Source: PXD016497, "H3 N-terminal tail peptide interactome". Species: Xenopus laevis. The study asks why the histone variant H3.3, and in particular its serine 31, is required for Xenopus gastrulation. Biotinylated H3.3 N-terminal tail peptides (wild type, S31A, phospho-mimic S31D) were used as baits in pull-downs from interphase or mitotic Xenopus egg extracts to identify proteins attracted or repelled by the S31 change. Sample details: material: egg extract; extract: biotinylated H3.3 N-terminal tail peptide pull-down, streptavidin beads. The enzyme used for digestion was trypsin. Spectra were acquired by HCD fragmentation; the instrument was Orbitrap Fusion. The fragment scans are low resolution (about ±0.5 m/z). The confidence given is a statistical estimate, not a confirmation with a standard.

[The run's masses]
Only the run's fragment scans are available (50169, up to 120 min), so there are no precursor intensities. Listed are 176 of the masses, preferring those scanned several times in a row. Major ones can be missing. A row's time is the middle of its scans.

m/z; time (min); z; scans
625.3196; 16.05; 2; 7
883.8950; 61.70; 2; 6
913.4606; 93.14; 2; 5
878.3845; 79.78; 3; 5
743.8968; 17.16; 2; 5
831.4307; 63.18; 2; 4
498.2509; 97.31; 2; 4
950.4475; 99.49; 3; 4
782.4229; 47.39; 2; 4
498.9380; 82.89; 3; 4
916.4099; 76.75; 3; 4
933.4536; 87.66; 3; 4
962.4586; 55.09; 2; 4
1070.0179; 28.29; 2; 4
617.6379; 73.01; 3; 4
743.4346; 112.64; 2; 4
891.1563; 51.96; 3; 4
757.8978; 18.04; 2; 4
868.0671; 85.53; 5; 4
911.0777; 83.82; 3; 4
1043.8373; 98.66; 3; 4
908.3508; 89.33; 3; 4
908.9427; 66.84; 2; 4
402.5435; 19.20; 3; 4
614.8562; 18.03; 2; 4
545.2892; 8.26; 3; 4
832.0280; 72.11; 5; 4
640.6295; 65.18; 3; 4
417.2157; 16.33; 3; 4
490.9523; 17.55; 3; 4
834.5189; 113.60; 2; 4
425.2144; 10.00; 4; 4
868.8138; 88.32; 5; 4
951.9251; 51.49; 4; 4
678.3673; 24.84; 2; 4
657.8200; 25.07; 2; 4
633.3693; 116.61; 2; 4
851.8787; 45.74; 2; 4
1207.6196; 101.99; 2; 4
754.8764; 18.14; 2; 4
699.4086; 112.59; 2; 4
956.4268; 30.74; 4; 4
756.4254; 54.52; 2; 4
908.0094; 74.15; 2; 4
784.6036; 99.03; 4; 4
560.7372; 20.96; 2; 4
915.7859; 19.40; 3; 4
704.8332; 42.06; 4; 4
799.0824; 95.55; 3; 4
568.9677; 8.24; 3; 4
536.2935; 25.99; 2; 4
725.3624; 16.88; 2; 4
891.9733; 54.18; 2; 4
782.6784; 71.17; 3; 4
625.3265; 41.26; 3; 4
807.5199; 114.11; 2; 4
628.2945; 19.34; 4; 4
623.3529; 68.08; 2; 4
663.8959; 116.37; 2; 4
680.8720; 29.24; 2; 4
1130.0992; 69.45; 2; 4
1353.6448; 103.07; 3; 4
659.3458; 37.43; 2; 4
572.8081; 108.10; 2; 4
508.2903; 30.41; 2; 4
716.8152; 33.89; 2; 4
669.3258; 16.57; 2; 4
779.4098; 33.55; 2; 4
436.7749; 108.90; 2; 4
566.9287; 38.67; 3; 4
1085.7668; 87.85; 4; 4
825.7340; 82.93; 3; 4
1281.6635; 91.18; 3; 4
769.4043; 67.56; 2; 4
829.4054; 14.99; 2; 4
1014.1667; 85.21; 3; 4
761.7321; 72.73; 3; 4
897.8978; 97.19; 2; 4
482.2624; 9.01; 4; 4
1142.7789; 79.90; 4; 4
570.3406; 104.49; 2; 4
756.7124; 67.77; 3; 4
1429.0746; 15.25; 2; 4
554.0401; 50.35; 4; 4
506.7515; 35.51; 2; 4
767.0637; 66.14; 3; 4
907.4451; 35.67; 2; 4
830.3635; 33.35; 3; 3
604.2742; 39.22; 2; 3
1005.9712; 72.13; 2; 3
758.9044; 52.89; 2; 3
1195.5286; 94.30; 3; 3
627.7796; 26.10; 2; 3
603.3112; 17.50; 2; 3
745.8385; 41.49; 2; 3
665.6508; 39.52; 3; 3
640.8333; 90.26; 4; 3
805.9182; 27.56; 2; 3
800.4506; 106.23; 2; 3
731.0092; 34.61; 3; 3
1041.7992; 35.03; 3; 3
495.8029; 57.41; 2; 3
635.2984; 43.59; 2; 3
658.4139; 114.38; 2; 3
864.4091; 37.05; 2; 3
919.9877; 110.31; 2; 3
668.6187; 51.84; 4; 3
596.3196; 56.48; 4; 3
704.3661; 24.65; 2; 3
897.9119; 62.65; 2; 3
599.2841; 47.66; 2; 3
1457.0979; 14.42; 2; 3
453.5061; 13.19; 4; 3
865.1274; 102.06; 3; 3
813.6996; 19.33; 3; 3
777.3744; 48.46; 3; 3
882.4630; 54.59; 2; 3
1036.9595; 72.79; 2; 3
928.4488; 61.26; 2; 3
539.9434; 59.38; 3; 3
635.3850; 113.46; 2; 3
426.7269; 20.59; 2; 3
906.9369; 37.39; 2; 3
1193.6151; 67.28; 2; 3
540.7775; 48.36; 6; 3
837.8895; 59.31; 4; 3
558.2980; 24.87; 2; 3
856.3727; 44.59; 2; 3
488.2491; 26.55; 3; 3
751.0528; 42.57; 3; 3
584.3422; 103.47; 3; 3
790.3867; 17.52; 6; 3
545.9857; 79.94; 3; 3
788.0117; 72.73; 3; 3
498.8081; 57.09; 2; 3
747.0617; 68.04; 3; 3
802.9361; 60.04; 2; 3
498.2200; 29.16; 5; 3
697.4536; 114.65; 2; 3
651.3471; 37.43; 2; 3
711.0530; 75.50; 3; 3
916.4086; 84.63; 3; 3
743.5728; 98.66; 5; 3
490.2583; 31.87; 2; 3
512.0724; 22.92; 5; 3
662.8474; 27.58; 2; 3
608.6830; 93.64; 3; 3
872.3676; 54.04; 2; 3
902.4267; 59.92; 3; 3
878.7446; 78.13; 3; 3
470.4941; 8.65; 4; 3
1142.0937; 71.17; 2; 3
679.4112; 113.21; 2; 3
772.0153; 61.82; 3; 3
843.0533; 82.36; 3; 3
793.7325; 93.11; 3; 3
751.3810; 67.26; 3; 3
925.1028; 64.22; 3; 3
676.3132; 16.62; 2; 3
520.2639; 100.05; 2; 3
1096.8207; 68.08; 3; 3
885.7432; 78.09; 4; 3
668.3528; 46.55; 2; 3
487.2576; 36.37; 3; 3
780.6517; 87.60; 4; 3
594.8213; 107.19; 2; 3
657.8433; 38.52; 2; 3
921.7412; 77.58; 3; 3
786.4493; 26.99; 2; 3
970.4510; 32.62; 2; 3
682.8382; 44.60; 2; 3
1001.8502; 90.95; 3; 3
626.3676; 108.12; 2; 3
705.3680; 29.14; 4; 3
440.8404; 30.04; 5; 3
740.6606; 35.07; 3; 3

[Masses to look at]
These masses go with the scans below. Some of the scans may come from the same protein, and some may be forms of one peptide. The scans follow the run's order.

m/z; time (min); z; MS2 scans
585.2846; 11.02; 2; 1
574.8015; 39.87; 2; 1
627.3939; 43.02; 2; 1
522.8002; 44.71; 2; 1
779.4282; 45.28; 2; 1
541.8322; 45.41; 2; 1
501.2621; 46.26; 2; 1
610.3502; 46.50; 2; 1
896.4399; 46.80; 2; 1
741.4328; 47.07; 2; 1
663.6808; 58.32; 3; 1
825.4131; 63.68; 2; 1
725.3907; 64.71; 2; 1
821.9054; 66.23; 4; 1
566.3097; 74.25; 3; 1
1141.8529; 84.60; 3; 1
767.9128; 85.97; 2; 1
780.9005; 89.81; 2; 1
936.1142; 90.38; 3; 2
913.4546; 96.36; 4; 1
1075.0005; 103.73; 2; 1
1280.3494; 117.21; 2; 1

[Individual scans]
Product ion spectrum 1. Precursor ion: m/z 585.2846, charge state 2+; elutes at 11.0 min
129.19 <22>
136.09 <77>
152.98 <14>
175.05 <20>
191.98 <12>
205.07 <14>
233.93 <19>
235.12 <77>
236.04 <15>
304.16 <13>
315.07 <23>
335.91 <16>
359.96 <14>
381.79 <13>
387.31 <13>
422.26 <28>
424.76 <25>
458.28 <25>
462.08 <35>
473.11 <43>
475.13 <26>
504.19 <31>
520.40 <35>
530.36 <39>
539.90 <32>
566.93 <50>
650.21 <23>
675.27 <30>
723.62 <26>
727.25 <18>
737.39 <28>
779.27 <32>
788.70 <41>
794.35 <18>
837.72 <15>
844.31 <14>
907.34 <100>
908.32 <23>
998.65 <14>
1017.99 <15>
Possible peptides: unidentified

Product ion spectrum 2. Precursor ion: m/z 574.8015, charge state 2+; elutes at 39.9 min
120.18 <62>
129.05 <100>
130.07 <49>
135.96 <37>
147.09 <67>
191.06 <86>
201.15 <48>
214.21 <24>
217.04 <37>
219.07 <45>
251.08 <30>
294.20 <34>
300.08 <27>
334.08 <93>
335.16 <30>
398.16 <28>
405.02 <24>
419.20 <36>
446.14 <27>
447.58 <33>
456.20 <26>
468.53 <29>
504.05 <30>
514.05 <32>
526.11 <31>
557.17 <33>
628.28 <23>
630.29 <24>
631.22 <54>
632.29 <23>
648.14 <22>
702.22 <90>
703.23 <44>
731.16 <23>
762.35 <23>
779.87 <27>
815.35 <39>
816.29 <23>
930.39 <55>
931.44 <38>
Possible peptides:
  FADIAGQDLAK	0.99
From: Spastin (spast, Q6AZT2)
Ion assignments: [(147.09, "y1 +K"), (446.14, "y4 +DLA"), (631.22, "y6 +GQ"), (702.22, "y7 +A"), (815.35, "y8 +I"), (930.39, "y9 +D"), (219.07, "b2 +FA"), (334.08, "b3 +D"), (129.05, "y1-H2O"), (191.06, "a2"), (419.20, "a4"), (557.17, "b6-H2O or y5-NH3"), (632.29, "y6 iso1"), (816.29, "y8 iso1")]

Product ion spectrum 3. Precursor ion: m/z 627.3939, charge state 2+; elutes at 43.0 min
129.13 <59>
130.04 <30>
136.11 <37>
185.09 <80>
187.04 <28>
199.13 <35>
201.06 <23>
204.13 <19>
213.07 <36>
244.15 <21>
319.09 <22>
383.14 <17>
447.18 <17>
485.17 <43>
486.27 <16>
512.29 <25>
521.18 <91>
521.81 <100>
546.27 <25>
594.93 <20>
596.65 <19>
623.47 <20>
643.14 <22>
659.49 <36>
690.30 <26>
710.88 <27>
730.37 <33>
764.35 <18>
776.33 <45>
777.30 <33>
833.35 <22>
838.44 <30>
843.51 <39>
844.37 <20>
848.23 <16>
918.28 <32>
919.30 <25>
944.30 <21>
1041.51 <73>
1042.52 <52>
Possible peptides:
  VIPTLALVKDGK	0.99
From: Thioredoxin domain-containing protein 9 (txndc9.L, Q7SYR8)
Ion assignments: [(204.13, "y2 +GK"), (319.09, "y3 +D"), (447.18, "y4 +K"), (546.27, "y5 +V"), (659.49, "y6 +L"), (730.37, "y7 +A"), (843.51, "y8 +L"), (1041.51, "y10 +PT"), (521.81, "y10^2"), (213.07, "b2 +VI"), (129.13, "y1-H2O"), (187.04, "y2-NH3"), (512.29, "y10-H2O^2"), (690.30, "b7-H2O"), (185.09, "a2"), (383.14, "a4"), (844.37, "y8 iso1"), (1042.52, "y10 iso1")]

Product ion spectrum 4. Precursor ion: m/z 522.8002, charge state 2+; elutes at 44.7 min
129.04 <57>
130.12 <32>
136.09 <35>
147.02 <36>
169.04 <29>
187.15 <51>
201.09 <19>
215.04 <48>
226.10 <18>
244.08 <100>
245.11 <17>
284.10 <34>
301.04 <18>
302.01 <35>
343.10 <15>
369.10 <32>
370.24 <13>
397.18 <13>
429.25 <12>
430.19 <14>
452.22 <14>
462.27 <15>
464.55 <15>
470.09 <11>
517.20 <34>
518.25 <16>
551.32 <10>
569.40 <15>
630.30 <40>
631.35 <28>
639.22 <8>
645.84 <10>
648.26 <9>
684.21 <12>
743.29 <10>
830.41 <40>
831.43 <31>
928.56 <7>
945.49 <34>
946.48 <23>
Possible peptides:
  VDSLLSSVPK	0.99
From: UDP-glucose ceramide glucosyltransferase-like 1 (uggt2.L, A0A1L8HH73)
Ion assignments: [(147.02, "y1 +K"), (244.08, "y2 +P"), (343.10, "y3 +V"), (430.19, "y4 +S"), (517.20, "y5 +S"), (630.30, "y6 +L"), (743.29, "y7 +L"), (830.41, "y8 +S"), (945.49, "y9 +D"), (215.04, "b2 +VD"), (302.01, "b3 +S"), (129.04, "y1-H2O"), (226.10, "y2-H2O"), (928.56, "y9-NH3"), (284.10, "b3-H2O"), (397.18, "b4-H2O"), (684.21, "b7-H2O"), (187.15, "a2"), (946.48, "y9 iso1")]

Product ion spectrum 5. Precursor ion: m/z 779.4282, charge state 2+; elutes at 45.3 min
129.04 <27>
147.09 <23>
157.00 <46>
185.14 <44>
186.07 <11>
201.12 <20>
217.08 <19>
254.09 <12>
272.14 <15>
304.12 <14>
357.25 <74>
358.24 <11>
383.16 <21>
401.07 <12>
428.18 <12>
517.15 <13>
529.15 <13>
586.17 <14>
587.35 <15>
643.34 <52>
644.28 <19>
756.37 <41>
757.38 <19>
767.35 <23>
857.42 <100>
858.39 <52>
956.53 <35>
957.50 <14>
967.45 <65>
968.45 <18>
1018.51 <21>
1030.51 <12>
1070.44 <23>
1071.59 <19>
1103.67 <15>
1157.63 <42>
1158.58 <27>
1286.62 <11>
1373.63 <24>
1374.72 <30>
Possible peptides:
  ALSESNVTLGGTAPIK	0.99
From: Transmembrane protein 214-B (XELAEV_18028412mg, A0A974HL07)
Ion assignments: [(147.09, "y1 +K"), (357.25, "y3 +PI"), (428.18, "y4 +A"), (529.15, "y5 +T"), (586.17, "y6 +G"), (643.34, "y7 +G"), (756.37, "y8 +L"), (857.42, "y9 +T"), (956.53, "y10 +V"), (1070.44, "y11 +N"), (1157.63, "y12 +S"), (1286.62, "y13 +E"), (1373.63, "y14 +S"), (185.14, "b2 +AL"), (272.14, "b3 +S"), (401.07, "b4 +E"), (129.04, "y1-H2O"), (254.09, "b3-H2O"), (383.16, "b4-H2O"), (157.00, "a2"), (358.24, "y3 iso1"), (644.28, "y7 iso1"), (757.38, "y8 iso1"), (858.39, "y9 iso1"), (957.50, "y10 iso1"), (1071.59, "y11 iso1"), (1158.58, "y12 iso1")]

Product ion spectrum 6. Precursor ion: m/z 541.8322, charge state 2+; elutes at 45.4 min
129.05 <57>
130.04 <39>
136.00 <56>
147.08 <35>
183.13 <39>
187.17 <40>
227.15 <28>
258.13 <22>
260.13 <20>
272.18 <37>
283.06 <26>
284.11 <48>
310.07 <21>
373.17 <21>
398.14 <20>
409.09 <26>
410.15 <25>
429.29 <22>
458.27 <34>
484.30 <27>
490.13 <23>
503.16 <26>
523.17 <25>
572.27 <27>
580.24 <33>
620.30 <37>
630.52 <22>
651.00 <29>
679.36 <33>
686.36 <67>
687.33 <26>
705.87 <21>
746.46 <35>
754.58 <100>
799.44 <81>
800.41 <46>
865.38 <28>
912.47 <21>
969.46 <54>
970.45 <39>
Possible peptides:
  LGILNNPTIK	0.99
From: UDP-glucose ceramide glucosyltransferase-like 1 (uggt2.L, A0A1L8HH73)
Ion assignments: [(147.08, "y1 +K"), (260.13, "y2 +I"), (458.27, "y4 +PT"), (572.27, "y5 +N"), (686.36, "y6 +N"), (799.44, "y7 +L"), (912.47, "y8 +I"), (969.46, "y9 +G"), (284.11, "b3 +LGI"), (129.05, "y1-H2O"), (687.33, "y6 iso1"), (800.41, "y7 iso1"), (970.45, "y9 iso1")]

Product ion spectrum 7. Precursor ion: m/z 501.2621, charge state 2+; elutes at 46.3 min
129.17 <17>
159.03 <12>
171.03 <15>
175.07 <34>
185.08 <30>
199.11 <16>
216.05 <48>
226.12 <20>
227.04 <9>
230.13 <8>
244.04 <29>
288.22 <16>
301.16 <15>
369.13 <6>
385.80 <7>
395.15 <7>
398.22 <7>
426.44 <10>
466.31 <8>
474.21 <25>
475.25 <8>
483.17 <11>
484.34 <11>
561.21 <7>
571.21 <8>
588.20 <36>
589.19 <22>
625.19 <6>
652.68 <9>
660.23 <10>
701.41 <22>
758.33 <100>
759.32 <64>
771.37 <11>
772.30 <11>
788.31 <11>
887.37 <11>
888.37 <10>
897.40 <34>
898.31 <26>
Possible peptides:
  NEGLNWLR	0.99
From: Charged multivesicular body protein 1a (chmp1a, Q6NUD8)
Ion assignments: [(175.07, "y1 +R"), (288.22, "y2 +L"), (474.21, "y3 +W"), (588.20, "y4 +N"), (701.41, "y5 +L"), (758.33, "y6 +G"), (887.37, "y7 +E"), (244.04, "b2 +NE"), (301.16, "b3 +G"), (571.21, "y4-NH3"), (226.12, "b2-H2O"), (216.05, "a2"), (159.03, "imm(W)"), (475.25, "y3 iso1"), (759.32, "y6 iso1")]

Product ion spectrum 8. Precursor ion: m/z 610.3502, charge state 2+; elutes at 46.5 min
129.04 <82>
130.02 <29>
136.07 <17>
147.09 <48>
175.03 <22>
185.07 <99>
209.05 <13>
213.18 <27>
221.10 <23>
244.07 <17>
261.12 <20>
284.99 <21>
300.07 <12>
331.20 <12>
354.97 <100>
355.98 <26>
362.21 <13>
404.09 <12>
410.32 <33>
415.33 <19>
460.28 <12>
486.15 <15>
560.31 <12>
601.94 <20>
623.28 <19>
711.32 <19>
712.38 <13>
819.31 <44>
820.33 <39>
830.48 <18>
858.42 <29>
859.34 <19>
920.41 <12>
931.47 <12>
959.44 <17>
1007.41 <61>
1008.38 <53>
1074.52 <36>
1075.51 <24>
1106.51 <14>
Possible peptides:
  IVSTPVYEALK	0.99
From: UDP-glucose ceramide glucosyltransferase-like 1 (uggt2.L, A0A1L8HH73)
Ion assignments: [(147.09, "y1 +K"), (331.20, "y3 +AL"), (460.28, "y4 +E"), (623.28, "y5 +Y"), (819.31, "y7 +PV"), (410.32, "y7^2"), (920.41, "y8 +T"), (1007.41, "y9 +S"), (1106.51, "y10 +V"), (213.18, "b2 +IV"), (300.07, "b3 +S"), (129.04, "y1-H2O"), (185.07, "a2"), (136.07, "imm(Y)")]

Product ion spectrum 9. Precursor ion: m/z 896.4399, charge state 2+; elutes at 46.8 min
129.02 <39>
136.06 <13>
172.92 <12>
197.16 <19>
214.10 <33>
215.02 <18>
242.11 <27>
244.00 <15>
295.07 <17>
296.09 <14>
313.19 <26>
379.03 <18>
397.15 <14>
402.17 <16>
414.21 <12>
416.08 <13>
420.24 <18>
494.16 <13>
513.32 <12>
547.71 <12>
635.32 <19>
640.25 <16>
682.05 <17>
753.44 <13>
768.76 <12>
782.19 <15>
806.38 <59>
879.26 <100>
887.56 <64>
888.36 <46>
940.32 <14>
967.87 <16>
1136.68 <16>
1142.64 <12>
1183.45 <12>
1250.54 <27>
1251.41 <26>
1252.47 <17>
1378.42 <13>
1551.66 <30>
Possible peptides:
  QLATQDEEAPSQSLFK	0.90
From: Conserved oligomeric Golgi complex subunit 1 (cog1.S, A0A1L8EM47)
Ion assignments: [(494.16, "y4"), (806.38, "y7 +PSQ"), (1250.54, "y11"), (1378.42, "y12 +Q"), (242.11, "b2 +QL"), (313.19, "b3 +A"), (414.21, "b4 +T"), (129.02, "y1-H2O"), (295.07, "b3-H2O"), (397.15, "b4-NH3"), (640.25, "b6-NH3"), (214.10, "a2"), (887.56, "precursor-H2O^2"), (1251.41, "y11 iso1")]

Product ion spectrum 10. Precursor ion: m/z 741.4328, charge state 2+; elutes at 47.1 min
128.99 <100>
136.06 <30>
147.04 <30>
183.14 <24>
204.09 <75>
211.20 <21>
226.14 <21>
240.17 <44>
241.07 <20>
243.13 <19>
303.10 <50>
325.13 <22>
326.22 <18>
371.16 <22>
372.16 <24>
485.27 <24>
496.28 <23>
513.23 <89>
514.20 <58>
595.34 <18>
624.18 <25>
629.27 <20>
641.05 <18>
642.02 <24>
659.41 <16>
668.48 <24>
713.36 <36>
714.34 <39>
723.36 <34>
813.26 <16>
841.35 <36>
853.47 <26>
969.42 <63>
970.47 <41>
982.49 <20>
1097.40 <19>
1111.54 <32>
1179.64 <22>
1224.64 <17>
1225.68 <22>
Possible peptides:
  KELEEIVQPIVGK	0.99
From: Endoplasmic reticulum chaperone BiP (hspa5, Q91883)
Ion assignments: [(147.04, "y1 +K"), (204.09, "y2 +G"), (303.10, "y3 +V"), (513.23, "y5 +PI"), (853.47, "y8 +IVQ"), (982.49, "y9 +E"), (1111.54, "y10 +E"), (1224.64, "y11 +L"), (371.16, "b3 +KEL"), (629.27, "b5 +EE"), (841.35, "b7 +IV"), (969.42, "b8 +Q"), (485.27, "b8^2"), (1179.64, "b10 +PI"), (128.99, "y1-H2O"), (496.28, "y5-NH3"), (723.36, "y7-NH3"), (668.48, "b12^2 or y12-H2O^2"), (970.47, "b8 iso1")]

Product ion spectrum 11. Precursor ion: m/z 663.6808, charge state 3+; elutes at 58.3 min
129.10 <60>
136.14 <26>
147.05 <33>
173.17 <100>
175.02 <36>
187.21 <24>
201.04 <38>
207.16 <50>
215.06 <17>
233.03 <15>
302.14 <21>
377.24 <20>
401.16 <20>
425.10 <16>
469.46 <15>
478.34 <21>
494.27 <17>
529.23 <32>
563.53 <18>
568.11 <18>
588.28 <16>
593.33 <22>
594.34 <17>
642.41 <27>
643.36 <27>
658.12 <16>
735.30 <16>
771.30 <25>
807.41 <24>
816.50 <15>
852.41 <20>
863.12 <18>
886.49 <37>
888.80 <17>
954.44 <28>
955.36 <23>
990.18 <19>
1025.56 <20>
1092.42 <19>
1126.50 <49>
Possible peptides:
  SAEHYTETALDEIKLLR	0.99
From: non-specific serine/threonine protein kinase (srpk1.S, A0A8J1MBC9)
Ion assignments: [(175.02, "y1 +R"), (401.16, "y3 +LL"), (201.04, "y3^2"), (529.23, "y4 +K"), (642.41, "y5 +I"), (771.30, "y6 +E"), (886.49, "y7 +D"), (425.10, "b4"), (588.28, "b5 +Y"), (990.18, "b9"), (568.11, "y14^3 or b15^3"), (136.14, "imm(Y)")]

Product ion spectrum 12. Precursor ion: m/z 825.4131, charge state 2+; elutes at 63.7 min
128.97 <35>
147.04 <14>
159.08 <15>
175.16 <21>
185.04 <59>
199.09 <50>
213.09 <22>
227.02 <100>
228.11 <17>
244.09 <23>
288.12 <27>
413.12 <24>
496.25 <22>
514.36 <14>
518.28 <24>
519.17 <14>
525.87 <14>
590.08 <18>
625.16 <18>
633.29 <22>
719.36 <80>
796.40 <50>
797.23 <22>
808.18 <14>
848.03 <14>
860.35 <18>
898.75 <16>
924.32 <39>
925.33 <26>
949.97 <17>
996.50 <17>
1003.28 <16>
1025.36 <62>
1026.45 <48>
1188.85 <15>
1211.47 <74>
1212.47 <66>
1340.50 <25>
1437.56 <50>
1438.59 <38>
Possible peptides:
  IVPEWTQYDTEIR	0.99
From: UDP-glucose ceramide glucosyltransferase-like 1 (uggt2.L, A0A1L8HH73)
Ion assignments: [(175.16, "y1 +R"), (288.12, "y2 +I"), (518.28, "y4 +TE"), (633.29, "y5 +D"), (796.40, "y6 +Y"), (924.32, "y7 +Q"), (1025.36, "y8 +T"), (1211.47, "y9 +W"), (1340.50, "y10 +E"), (1437.56, "y11 +P"), (719.36, "y11^2"), (213.09, "b2 +IV"), (625.16, "b5 +PEW"), (185.04, "a2"), (159.08, "imm(W)"), (797.23, "y6 iso1"), (925.33, "y7 iso1"), (1026.45, "y8 iso1"), (1212.47, "y9 iso1"), (1438.59, "y11 iso1")]

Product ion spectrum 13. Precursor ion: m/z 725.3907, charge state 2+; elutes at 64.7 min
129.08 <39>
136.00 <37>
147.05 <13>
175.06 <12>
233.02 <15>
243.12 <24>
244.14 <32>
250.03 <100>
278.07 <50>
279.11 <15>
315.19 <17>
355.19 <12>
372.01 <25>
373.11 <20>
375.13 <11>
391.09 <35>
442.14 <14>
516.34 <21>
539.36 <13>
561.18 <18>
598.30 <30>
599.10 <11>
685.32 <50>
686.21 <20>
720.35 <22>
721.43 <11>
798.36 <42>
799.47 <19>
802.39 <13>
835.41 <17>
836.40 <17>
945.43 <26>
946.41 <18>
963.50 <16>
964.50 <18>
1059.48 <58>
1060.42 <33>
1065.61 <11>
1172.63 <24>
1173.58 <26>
Possible peptides:
  NYINFISPSVAPK	0.99
From: UDP-glucose ceramide glucosyltransferase-like 1 (uggt2.L, A0A1L8HH73)
Ion assignments: [(147.05, "y1 +K"), (244.14, "y2 +P"), (315.19, "y3 +A"), (598.30, "y6 +PSV"), (685.32, "y7 +S"), (798.36, "y8 +I"), (945.43, "y9 +F"), (1059.48, "y10 +N"), (1172.63, "y11 +I"), (278.07, "b2 +NY"), (391.09, "b3 +I"), (129.08, "y1-H2O"), (835.41, "b7-NH3"), (250.03, "a2"), (136.00, "imm(Y)"), (599.10, "y6 iso1"), (686.21, "y7 iso1"), (799.47, "y8 iso1"), (946.41, "y9 iso1"), (1060.42, "y10 iso1")]

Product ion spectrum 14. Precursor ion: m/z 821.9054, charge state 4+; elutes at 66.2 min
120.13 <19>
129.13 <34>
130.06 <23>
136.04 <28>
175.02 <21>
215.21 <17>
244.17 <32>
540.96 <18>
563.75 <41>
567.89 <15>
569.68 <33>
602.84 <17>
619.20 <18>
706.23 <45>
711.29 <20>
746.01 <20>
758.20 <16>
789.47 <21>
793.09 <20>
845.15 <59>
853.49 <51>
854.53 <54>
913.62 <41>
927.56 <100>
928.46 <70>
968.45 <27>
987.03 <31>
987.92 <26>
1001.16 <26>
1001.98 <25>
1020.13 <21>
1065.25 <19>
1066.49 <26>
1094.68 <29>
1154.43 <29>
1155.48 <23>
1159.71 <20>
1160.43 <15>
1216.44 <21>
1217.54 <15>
Possible peptides:
  RALSAQHQSRIEIESFFEGEDFSETLTR with an M+1 precursor	0.90
From: Endoplasmic reticulum chaperone BiP (hspa5, Q91883)
Ion assignments: [(175.02, "y1 +R"), (619.20, "y5"), (706.23, "y6 +S"), (853.49, "y7 +F"), (968.45, "y8 +D"), (1154.43, "y10 +GE"), (789.47, "y13^2 +FFE"), (746.01, "b13^2"), (569.68, "b15^3 +ES"), (927.56, "b16^2 +F"), (1001.16, "b17^2 +F"), (1216.44, "b21^2"), (845.15, "b15-H2O^2"), (129.13, "a1"), (120.13, "imm(F)"), (1155.48, "y10 iso1")]

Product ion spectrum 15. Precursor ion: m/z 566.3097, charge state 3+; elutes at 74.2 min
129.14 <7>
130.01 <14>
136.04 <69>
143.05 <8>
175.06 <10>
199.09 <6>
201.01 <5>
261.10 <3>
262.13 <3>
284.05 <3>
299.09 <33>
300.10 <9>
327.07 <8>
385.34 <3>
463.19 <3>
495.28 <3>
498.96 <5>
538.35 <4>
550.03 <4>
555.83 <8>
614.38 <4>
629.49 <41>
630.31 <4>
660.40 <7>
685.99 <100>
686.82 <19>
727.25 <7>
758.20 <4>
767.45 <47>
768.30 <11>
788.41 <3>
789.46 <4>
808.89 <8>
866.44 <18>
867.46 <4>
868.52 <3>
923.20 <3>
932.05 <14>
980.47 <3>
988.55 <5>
Possible peptides:
  YYLFNIRLPVNER	0.98
From: Protein wntless homolog A (wls-a, Q66IZ4) (or a close relative)
Ion assignments: [(175.06, "y1 +R"), (614.38, "y5"), (727.25, "y6 +L"), (498.96, "y8^2 +IR"), (555.83, "y9^2 +N"), (629.49, "y10^2 +F"), (685.99, "y11^2 +L"), (767.45, "y12^2 +Y"), (327.07, "b2 +YY"), (866.44, "y7-NH3"), (299.09, "a2"), (136.04, "imm(Y)"), (867.46, "y7-NH3 iso1")]

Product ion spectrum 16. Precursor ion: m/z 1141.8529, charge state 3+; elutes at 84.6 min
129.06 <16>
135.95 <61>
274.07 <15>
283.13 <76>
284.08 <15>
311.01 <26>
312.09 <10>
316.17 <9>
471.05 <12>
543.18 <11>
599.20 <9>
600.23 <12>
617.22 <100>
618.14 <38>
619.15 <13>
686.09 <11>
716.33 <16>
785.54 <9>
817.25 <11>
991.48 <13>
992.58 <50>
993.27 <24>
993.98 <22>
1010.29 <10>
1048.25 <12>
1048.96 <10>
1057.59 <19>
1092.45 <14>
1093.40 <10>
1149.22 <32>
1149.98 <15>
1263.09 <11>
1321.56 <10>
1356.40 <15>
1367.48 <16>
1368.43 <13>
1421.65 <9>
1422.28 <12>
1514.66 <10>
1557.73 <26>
Possible peptides:
  YFSGEEADDIALEPEMGKDAYTFQVPNMQK	0.90
From: Importin subunit alpha-5 (kpna1, P52170)
Ion assignments: [(617.22, "y5"), (716.33, "y6 +V"), (991.48, "y8 +FQ"), (1092.45, "y9 +T"), (785.54, "y13^2"), (992.58, "y17^2"), (1149.22, "y20^2 +ALE"), (1263.09, "y22^2 +DI"), (1356.40, "y24^2 +AD"), (311.01, "b2 +YF"), (129.06, "y1-H2O"), (599.20, "y5-H2O"), (600.23, "y5-NH3"), (283.13, "a2"), (135.95, "imm(Y)"), (618.14, "y5 iso1"), (1093.40, "y9 iso1")]

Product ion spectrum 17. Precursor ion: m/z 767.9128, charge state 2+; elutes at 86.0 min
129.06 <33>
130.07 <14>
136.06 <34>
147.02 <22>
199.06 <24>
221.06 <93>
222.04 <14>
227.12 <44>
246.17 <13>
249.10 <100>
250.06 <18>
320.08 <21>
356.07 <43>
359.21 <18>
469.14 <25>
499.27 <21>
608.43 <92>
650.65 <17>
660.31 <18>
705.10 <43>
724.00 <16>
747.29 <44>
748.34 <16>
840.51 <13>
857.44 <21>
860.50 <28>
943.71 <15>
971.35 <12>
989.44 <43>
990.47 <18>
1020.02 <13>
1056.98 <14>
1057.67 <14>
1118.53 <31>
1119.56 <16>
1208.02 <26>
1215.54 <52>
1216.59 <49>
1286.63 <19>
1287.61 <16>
Possible peptides:
  TFAPEEISAMVLVK	0.99
From: Endoplasmic reticulum chaperone BiP (hspa5, Q91883)
Ion assignments: [(147.02, "y1 +K"), (246.17, "y2 +V"), (359.21, "y3 +L"), (660.31, "y6 +AMV"), (747.29, "y7 +S"), (860.50, "y8 +I"), (989.44, "y9 +E"), (1118.53, "y10 +E"), (1215.54, "y11 +P"), (608.43, "y11^2"), (1286.63, "y12 +A"), (249.10, "b2 +TF"), (320.08, "b3 +A"), (129.06, "y1-H2O"), (221.06, "a2"), (748.34, "y7 iso1"), (990.47, "y9 iso1"), (1119.56, "y10 iso1"), (1216.59, "y11 iso1"), (1287.61, "y12 iso1")]

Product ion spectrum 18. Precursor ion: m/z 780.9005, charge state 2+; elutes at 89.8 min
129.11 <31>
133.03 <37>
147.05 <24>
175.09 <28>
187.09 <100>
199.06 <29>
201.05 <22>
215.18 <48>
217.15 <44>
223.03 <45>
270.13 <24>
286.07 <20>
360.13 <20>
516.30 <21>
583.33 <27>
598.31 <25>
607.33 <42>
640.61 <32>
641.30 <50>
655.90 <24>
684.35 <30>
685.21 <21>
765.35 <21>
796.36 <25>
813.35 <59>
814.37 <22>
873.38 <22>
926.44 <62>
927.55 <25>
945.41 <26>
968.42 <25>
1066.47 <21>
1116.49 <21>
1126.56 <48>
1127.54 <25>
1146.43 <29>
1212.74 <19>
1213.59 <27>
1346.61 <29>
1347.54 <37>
Possible peptides:
  TIAECVADELINAAK	0.90
From: Small ribosomal subunit protein uS7 (rps5.S, Q7SYU3)
Ion assignments: [(147.05, "y1 +K"), (516.30, "y5"), (873.38, "y8 +DEL"), (1146.43, "y11 +CVA"), (1346.61, "y13 +AE"), (215.18, "b2 +TI"), (286.07, "b3 +A"), (129.11, "y1-H2O"), (201.05, "y2-NH3"), (187.09, "a2")]

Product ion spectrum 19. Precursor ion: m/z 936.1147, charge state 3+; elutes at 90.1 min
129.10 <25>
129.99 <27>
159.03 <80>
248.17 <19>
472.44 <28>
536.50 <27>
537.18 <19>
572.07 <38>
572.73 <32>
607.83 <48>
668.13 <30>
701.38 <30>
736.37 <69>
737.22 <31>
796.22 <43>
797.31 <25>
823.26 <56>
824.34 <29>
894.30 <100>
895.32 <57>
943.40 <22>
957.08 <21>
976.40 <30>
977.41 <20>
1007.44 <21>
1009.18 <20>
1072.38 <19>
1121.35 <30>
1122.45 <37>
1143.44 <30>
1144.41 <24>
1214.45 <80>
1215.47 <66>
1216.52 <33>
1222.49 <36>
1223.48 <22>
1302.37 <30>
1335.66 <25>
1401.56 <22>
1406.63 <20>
Possible peptides:
  HDNSTLQFEAAWALTNIASGTSDQTK	0.99
From: Importin subunit alpha-5 (kpna1, P52170)
Ion assignments: [(248.17, "y2 +TK"), (823.26, "y8"), (894.30, "y9 +A"), (1007.44, "y10 +I"), (1121.35, "y11 +N"), (1222.49, "y12 +T"), (1335.66, "y13 +L"), (1406.63, "y14 +A"), (796.22, "b7"), (943.40, "b8 +F"), (472.44, "b8^2"), (1072.38, "b9 +E"), (536.50, "b9^2"), (1143.44, "b10 +A"), (572.07, "b10^2"), (1214.45, "b11 +A"), (607.83, "b11^2"), (957.08, "b17^2"), (129.99, "y1-NH3"), (668.13, "b6 or y13^2"), (736.37, "b13^2 or y7"), (159.03, "imm(W)"), (797.31, "b7 iso1"), (824.34, "y8 iso1"), (895.32, "y9 iso1"), (1144.41, "b10 iso1"), (1215.47, "b11 iso1"), (1223.48, "y12 iso1")]

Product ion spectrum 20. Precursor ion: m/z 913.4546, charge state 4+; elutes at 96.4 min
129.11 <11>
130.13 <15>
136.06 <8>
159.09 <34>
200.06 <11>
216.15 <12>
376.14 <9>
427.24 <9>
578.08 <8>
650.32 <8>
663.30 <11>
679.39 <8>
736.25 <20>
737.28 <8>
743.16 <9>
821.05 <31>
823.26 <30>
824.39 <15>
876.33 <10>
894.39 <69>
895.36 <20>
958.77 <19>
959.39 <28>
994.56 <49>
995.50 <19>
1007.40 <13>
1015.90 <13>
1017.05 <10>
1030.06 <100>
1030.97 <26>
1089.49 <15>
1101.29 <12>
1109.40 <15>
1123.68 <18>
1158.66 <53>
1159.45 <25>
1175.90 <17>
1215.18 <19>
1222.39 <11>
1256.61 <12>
Compared with scan 19, the neutral mass is about 844.47 Da heavier. Recurring here: that scan's y8, y9, y10 and y12. Shifted by that mass, divided by the ion's charge: scan 19's b10^2 to 994.56 (b17^2 here), b11^2 to 1030.06 (b18^2 here).
Possible peptides:
  LVEFLSRHDNSTLQFEAAWALTNIASGTSDQTK	0.90
From: Importin subunit alpha-5 (kpna1, P52170)
Ion assignments: [(376.14, "y3 +QTK"), (578.08, "y5 +SD"), (679.39, "y6 +T"), (736.25, "y7 +G"), (823.26, "y8 +S"), (894.39, "y9 +A"), (1007.40, "y10 +I"), (1222.39, "y12 +TN"), (650.32, "b11^2"), (821.05, "b14^2 +TLQ"), (959.39, "b16^2 +FE"), (994.56, "b17^2 +A"), (663.30, "b17^3"), (1030.06, "b18^2 +A"), (1158.66, "b20^2 +WA"), (1215.18, "b21^2 +L"), (129.11, "y1-H2O"), (130.13, "y1-NH3"), (1256.61, "b22-H2O^2"), (159.09, "imm(W)"), (737.28, "y7 iso1"), (824.39, "y8 iso1"), (895.36, "y9 iso1")]

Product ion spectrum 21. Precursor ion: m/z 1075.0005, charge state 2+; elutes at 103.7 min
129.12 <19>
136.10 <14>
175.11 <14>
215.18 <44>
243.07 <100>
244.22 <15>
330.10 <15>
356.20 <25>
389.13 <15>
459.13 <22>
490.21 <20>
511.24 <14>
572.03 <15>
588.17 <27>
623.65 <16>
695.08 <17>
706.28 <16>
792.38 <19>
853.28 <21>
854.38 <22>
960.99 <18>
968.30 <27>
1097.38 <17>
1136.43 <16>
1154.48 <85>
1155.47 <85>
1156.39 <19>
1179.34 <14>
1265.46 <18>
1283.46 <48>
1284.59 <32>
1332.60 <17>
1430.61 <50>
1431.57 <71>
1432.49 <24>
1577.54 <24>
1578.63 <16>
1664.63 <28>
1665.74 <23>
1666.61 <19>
Possible peptides:
  IEIESFFEGEDFSETLTR	0.99
From: Endoplasmic reticulum chaperone BiP (hspa5, Q91883)
Ion assignments: [(175.11, "y1 +R"), (389.13, "y3 +LT"), (490.21, "y4 +T"), (706.28, "y6 +SE"), (853.28, "y7 +F"), (968.30, "y8 +D"), (1097.38, "y9 +E"), (1154.48, "y10 +G"), (1283.46, "y11 +E"), (1430.61, "y12 +F"), (1577.54, "y13 +F"), (1664.63, "y14 +S"), (243.07, "b2 +IE"), (356.20, "b3 +I"), (1136.43, "y10-H2O"), (1265.46, "y11-H2O"), (215.18, "a2"), (1284.59, "y11 iso1"), (1578.63, "y13 iso1"), (1665.74, "y14 iso1")]

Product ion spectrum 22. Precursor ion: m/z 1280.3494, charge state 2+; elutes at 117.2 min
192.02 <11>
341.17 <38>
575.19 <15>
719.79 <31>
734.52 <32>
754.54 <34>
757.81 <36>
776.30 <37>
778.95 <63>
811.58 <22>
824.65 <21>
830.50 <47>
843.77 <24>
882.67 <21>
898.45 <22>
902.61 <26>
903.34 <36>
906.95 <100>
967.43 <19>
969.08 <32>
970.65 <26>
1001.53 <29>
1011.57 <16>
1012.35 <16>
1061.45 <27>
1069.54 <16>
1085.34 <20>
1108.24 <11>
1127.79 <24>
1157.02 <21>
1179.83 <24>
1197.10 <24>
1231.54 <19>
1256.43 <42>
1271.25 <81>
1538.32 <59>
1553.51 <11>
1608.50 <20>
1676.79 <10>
Possible peptides: no reliable match

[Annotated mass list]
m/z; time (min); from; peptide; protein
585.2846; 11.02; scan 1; unlabelled; -
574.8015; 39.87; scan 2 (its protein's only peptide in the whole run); FADIAGQDLAK; spast (rests on one peptide)
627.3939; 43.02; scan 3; VIPTLALVKDGK; txndc9.L
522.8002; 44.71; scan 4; VDSLLSSVPK; uggt2.L
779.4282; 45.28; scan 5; ALSESNVTLGGTAPIK; Transmembrane protein 214-B (A0A974HL07)
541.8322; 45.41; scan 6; LGILNNPTIK; uggt2.L
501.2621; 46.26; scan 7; NEGLNWLR; chmp1a
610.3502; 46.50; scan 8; IVSTPVYEALK; uggt2.L
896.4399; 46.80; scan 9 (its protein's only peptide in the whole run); QLATQDEEAPSQSLFK; cog1.S (rests on one peptide)
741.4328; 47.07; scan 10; KELEEIVQPIVGK; hspa5
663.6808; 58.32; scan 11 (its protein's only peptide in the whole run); SAEHYTETALDEIKLLR; srpk1.S (rests on one peptide)
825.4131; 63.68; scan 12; IVPEWTQYDTEIR; uggt2.L
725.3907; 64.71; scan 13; NYINFISPSVAPK; uggt2.L
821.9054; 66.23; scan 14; RALSAQHQSRIEIESFFEGEDFSETLTR with an M+1 precursor; hspa5
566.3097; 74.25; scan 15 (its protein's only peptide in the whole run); YYLFNIRLPVNER; wls-a (or a close relative) (rests on one peptide)
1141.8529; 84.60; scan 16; YFSGEEADDIALEPEMGKDAYTFQVPNMQK; kpna1
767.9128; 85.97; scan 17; TFAPEEISAMVLVK; hspa5
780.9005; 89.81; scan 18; TIAECVADELINAAK; rps5.S
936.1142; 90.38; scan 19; HDNSTLQFEAAWALTNIASGTSDQTK; kpna1
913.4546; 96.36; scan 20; LVEFLSRHDNSTLQFEAAWALTNIASGTSDQTK; kpna1
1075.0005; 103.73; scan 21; IEIESFFEGEDFSETLTR; hspa5
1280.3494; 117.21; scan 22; unlabelled; -

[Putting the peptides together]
- Scans 4, 6, 8, 12 and 13: 5 peptides of UDP-glucose ceramide glucosyltransferase-like 1 (uggt2.L, A0A1L8HH73). These scans cover residues 312-322, 683-695, 766-775, 923-932 and 1480-1492 of its 1518 residues.
- Scans 10, 14, 17 and 21: 4 peptides of Endoplasmic reticulum chaperone BiP (hspa5, Q91883). These scans cover residues 140-153, 298-325 and 622-634 of its 658 residues.
- Scans 16, 19 and 20: 3 peptides of Importin subunit alpha-5 (kpna1, P52170). These scans cover residues 121-153 and 488-517 of its 522 residues.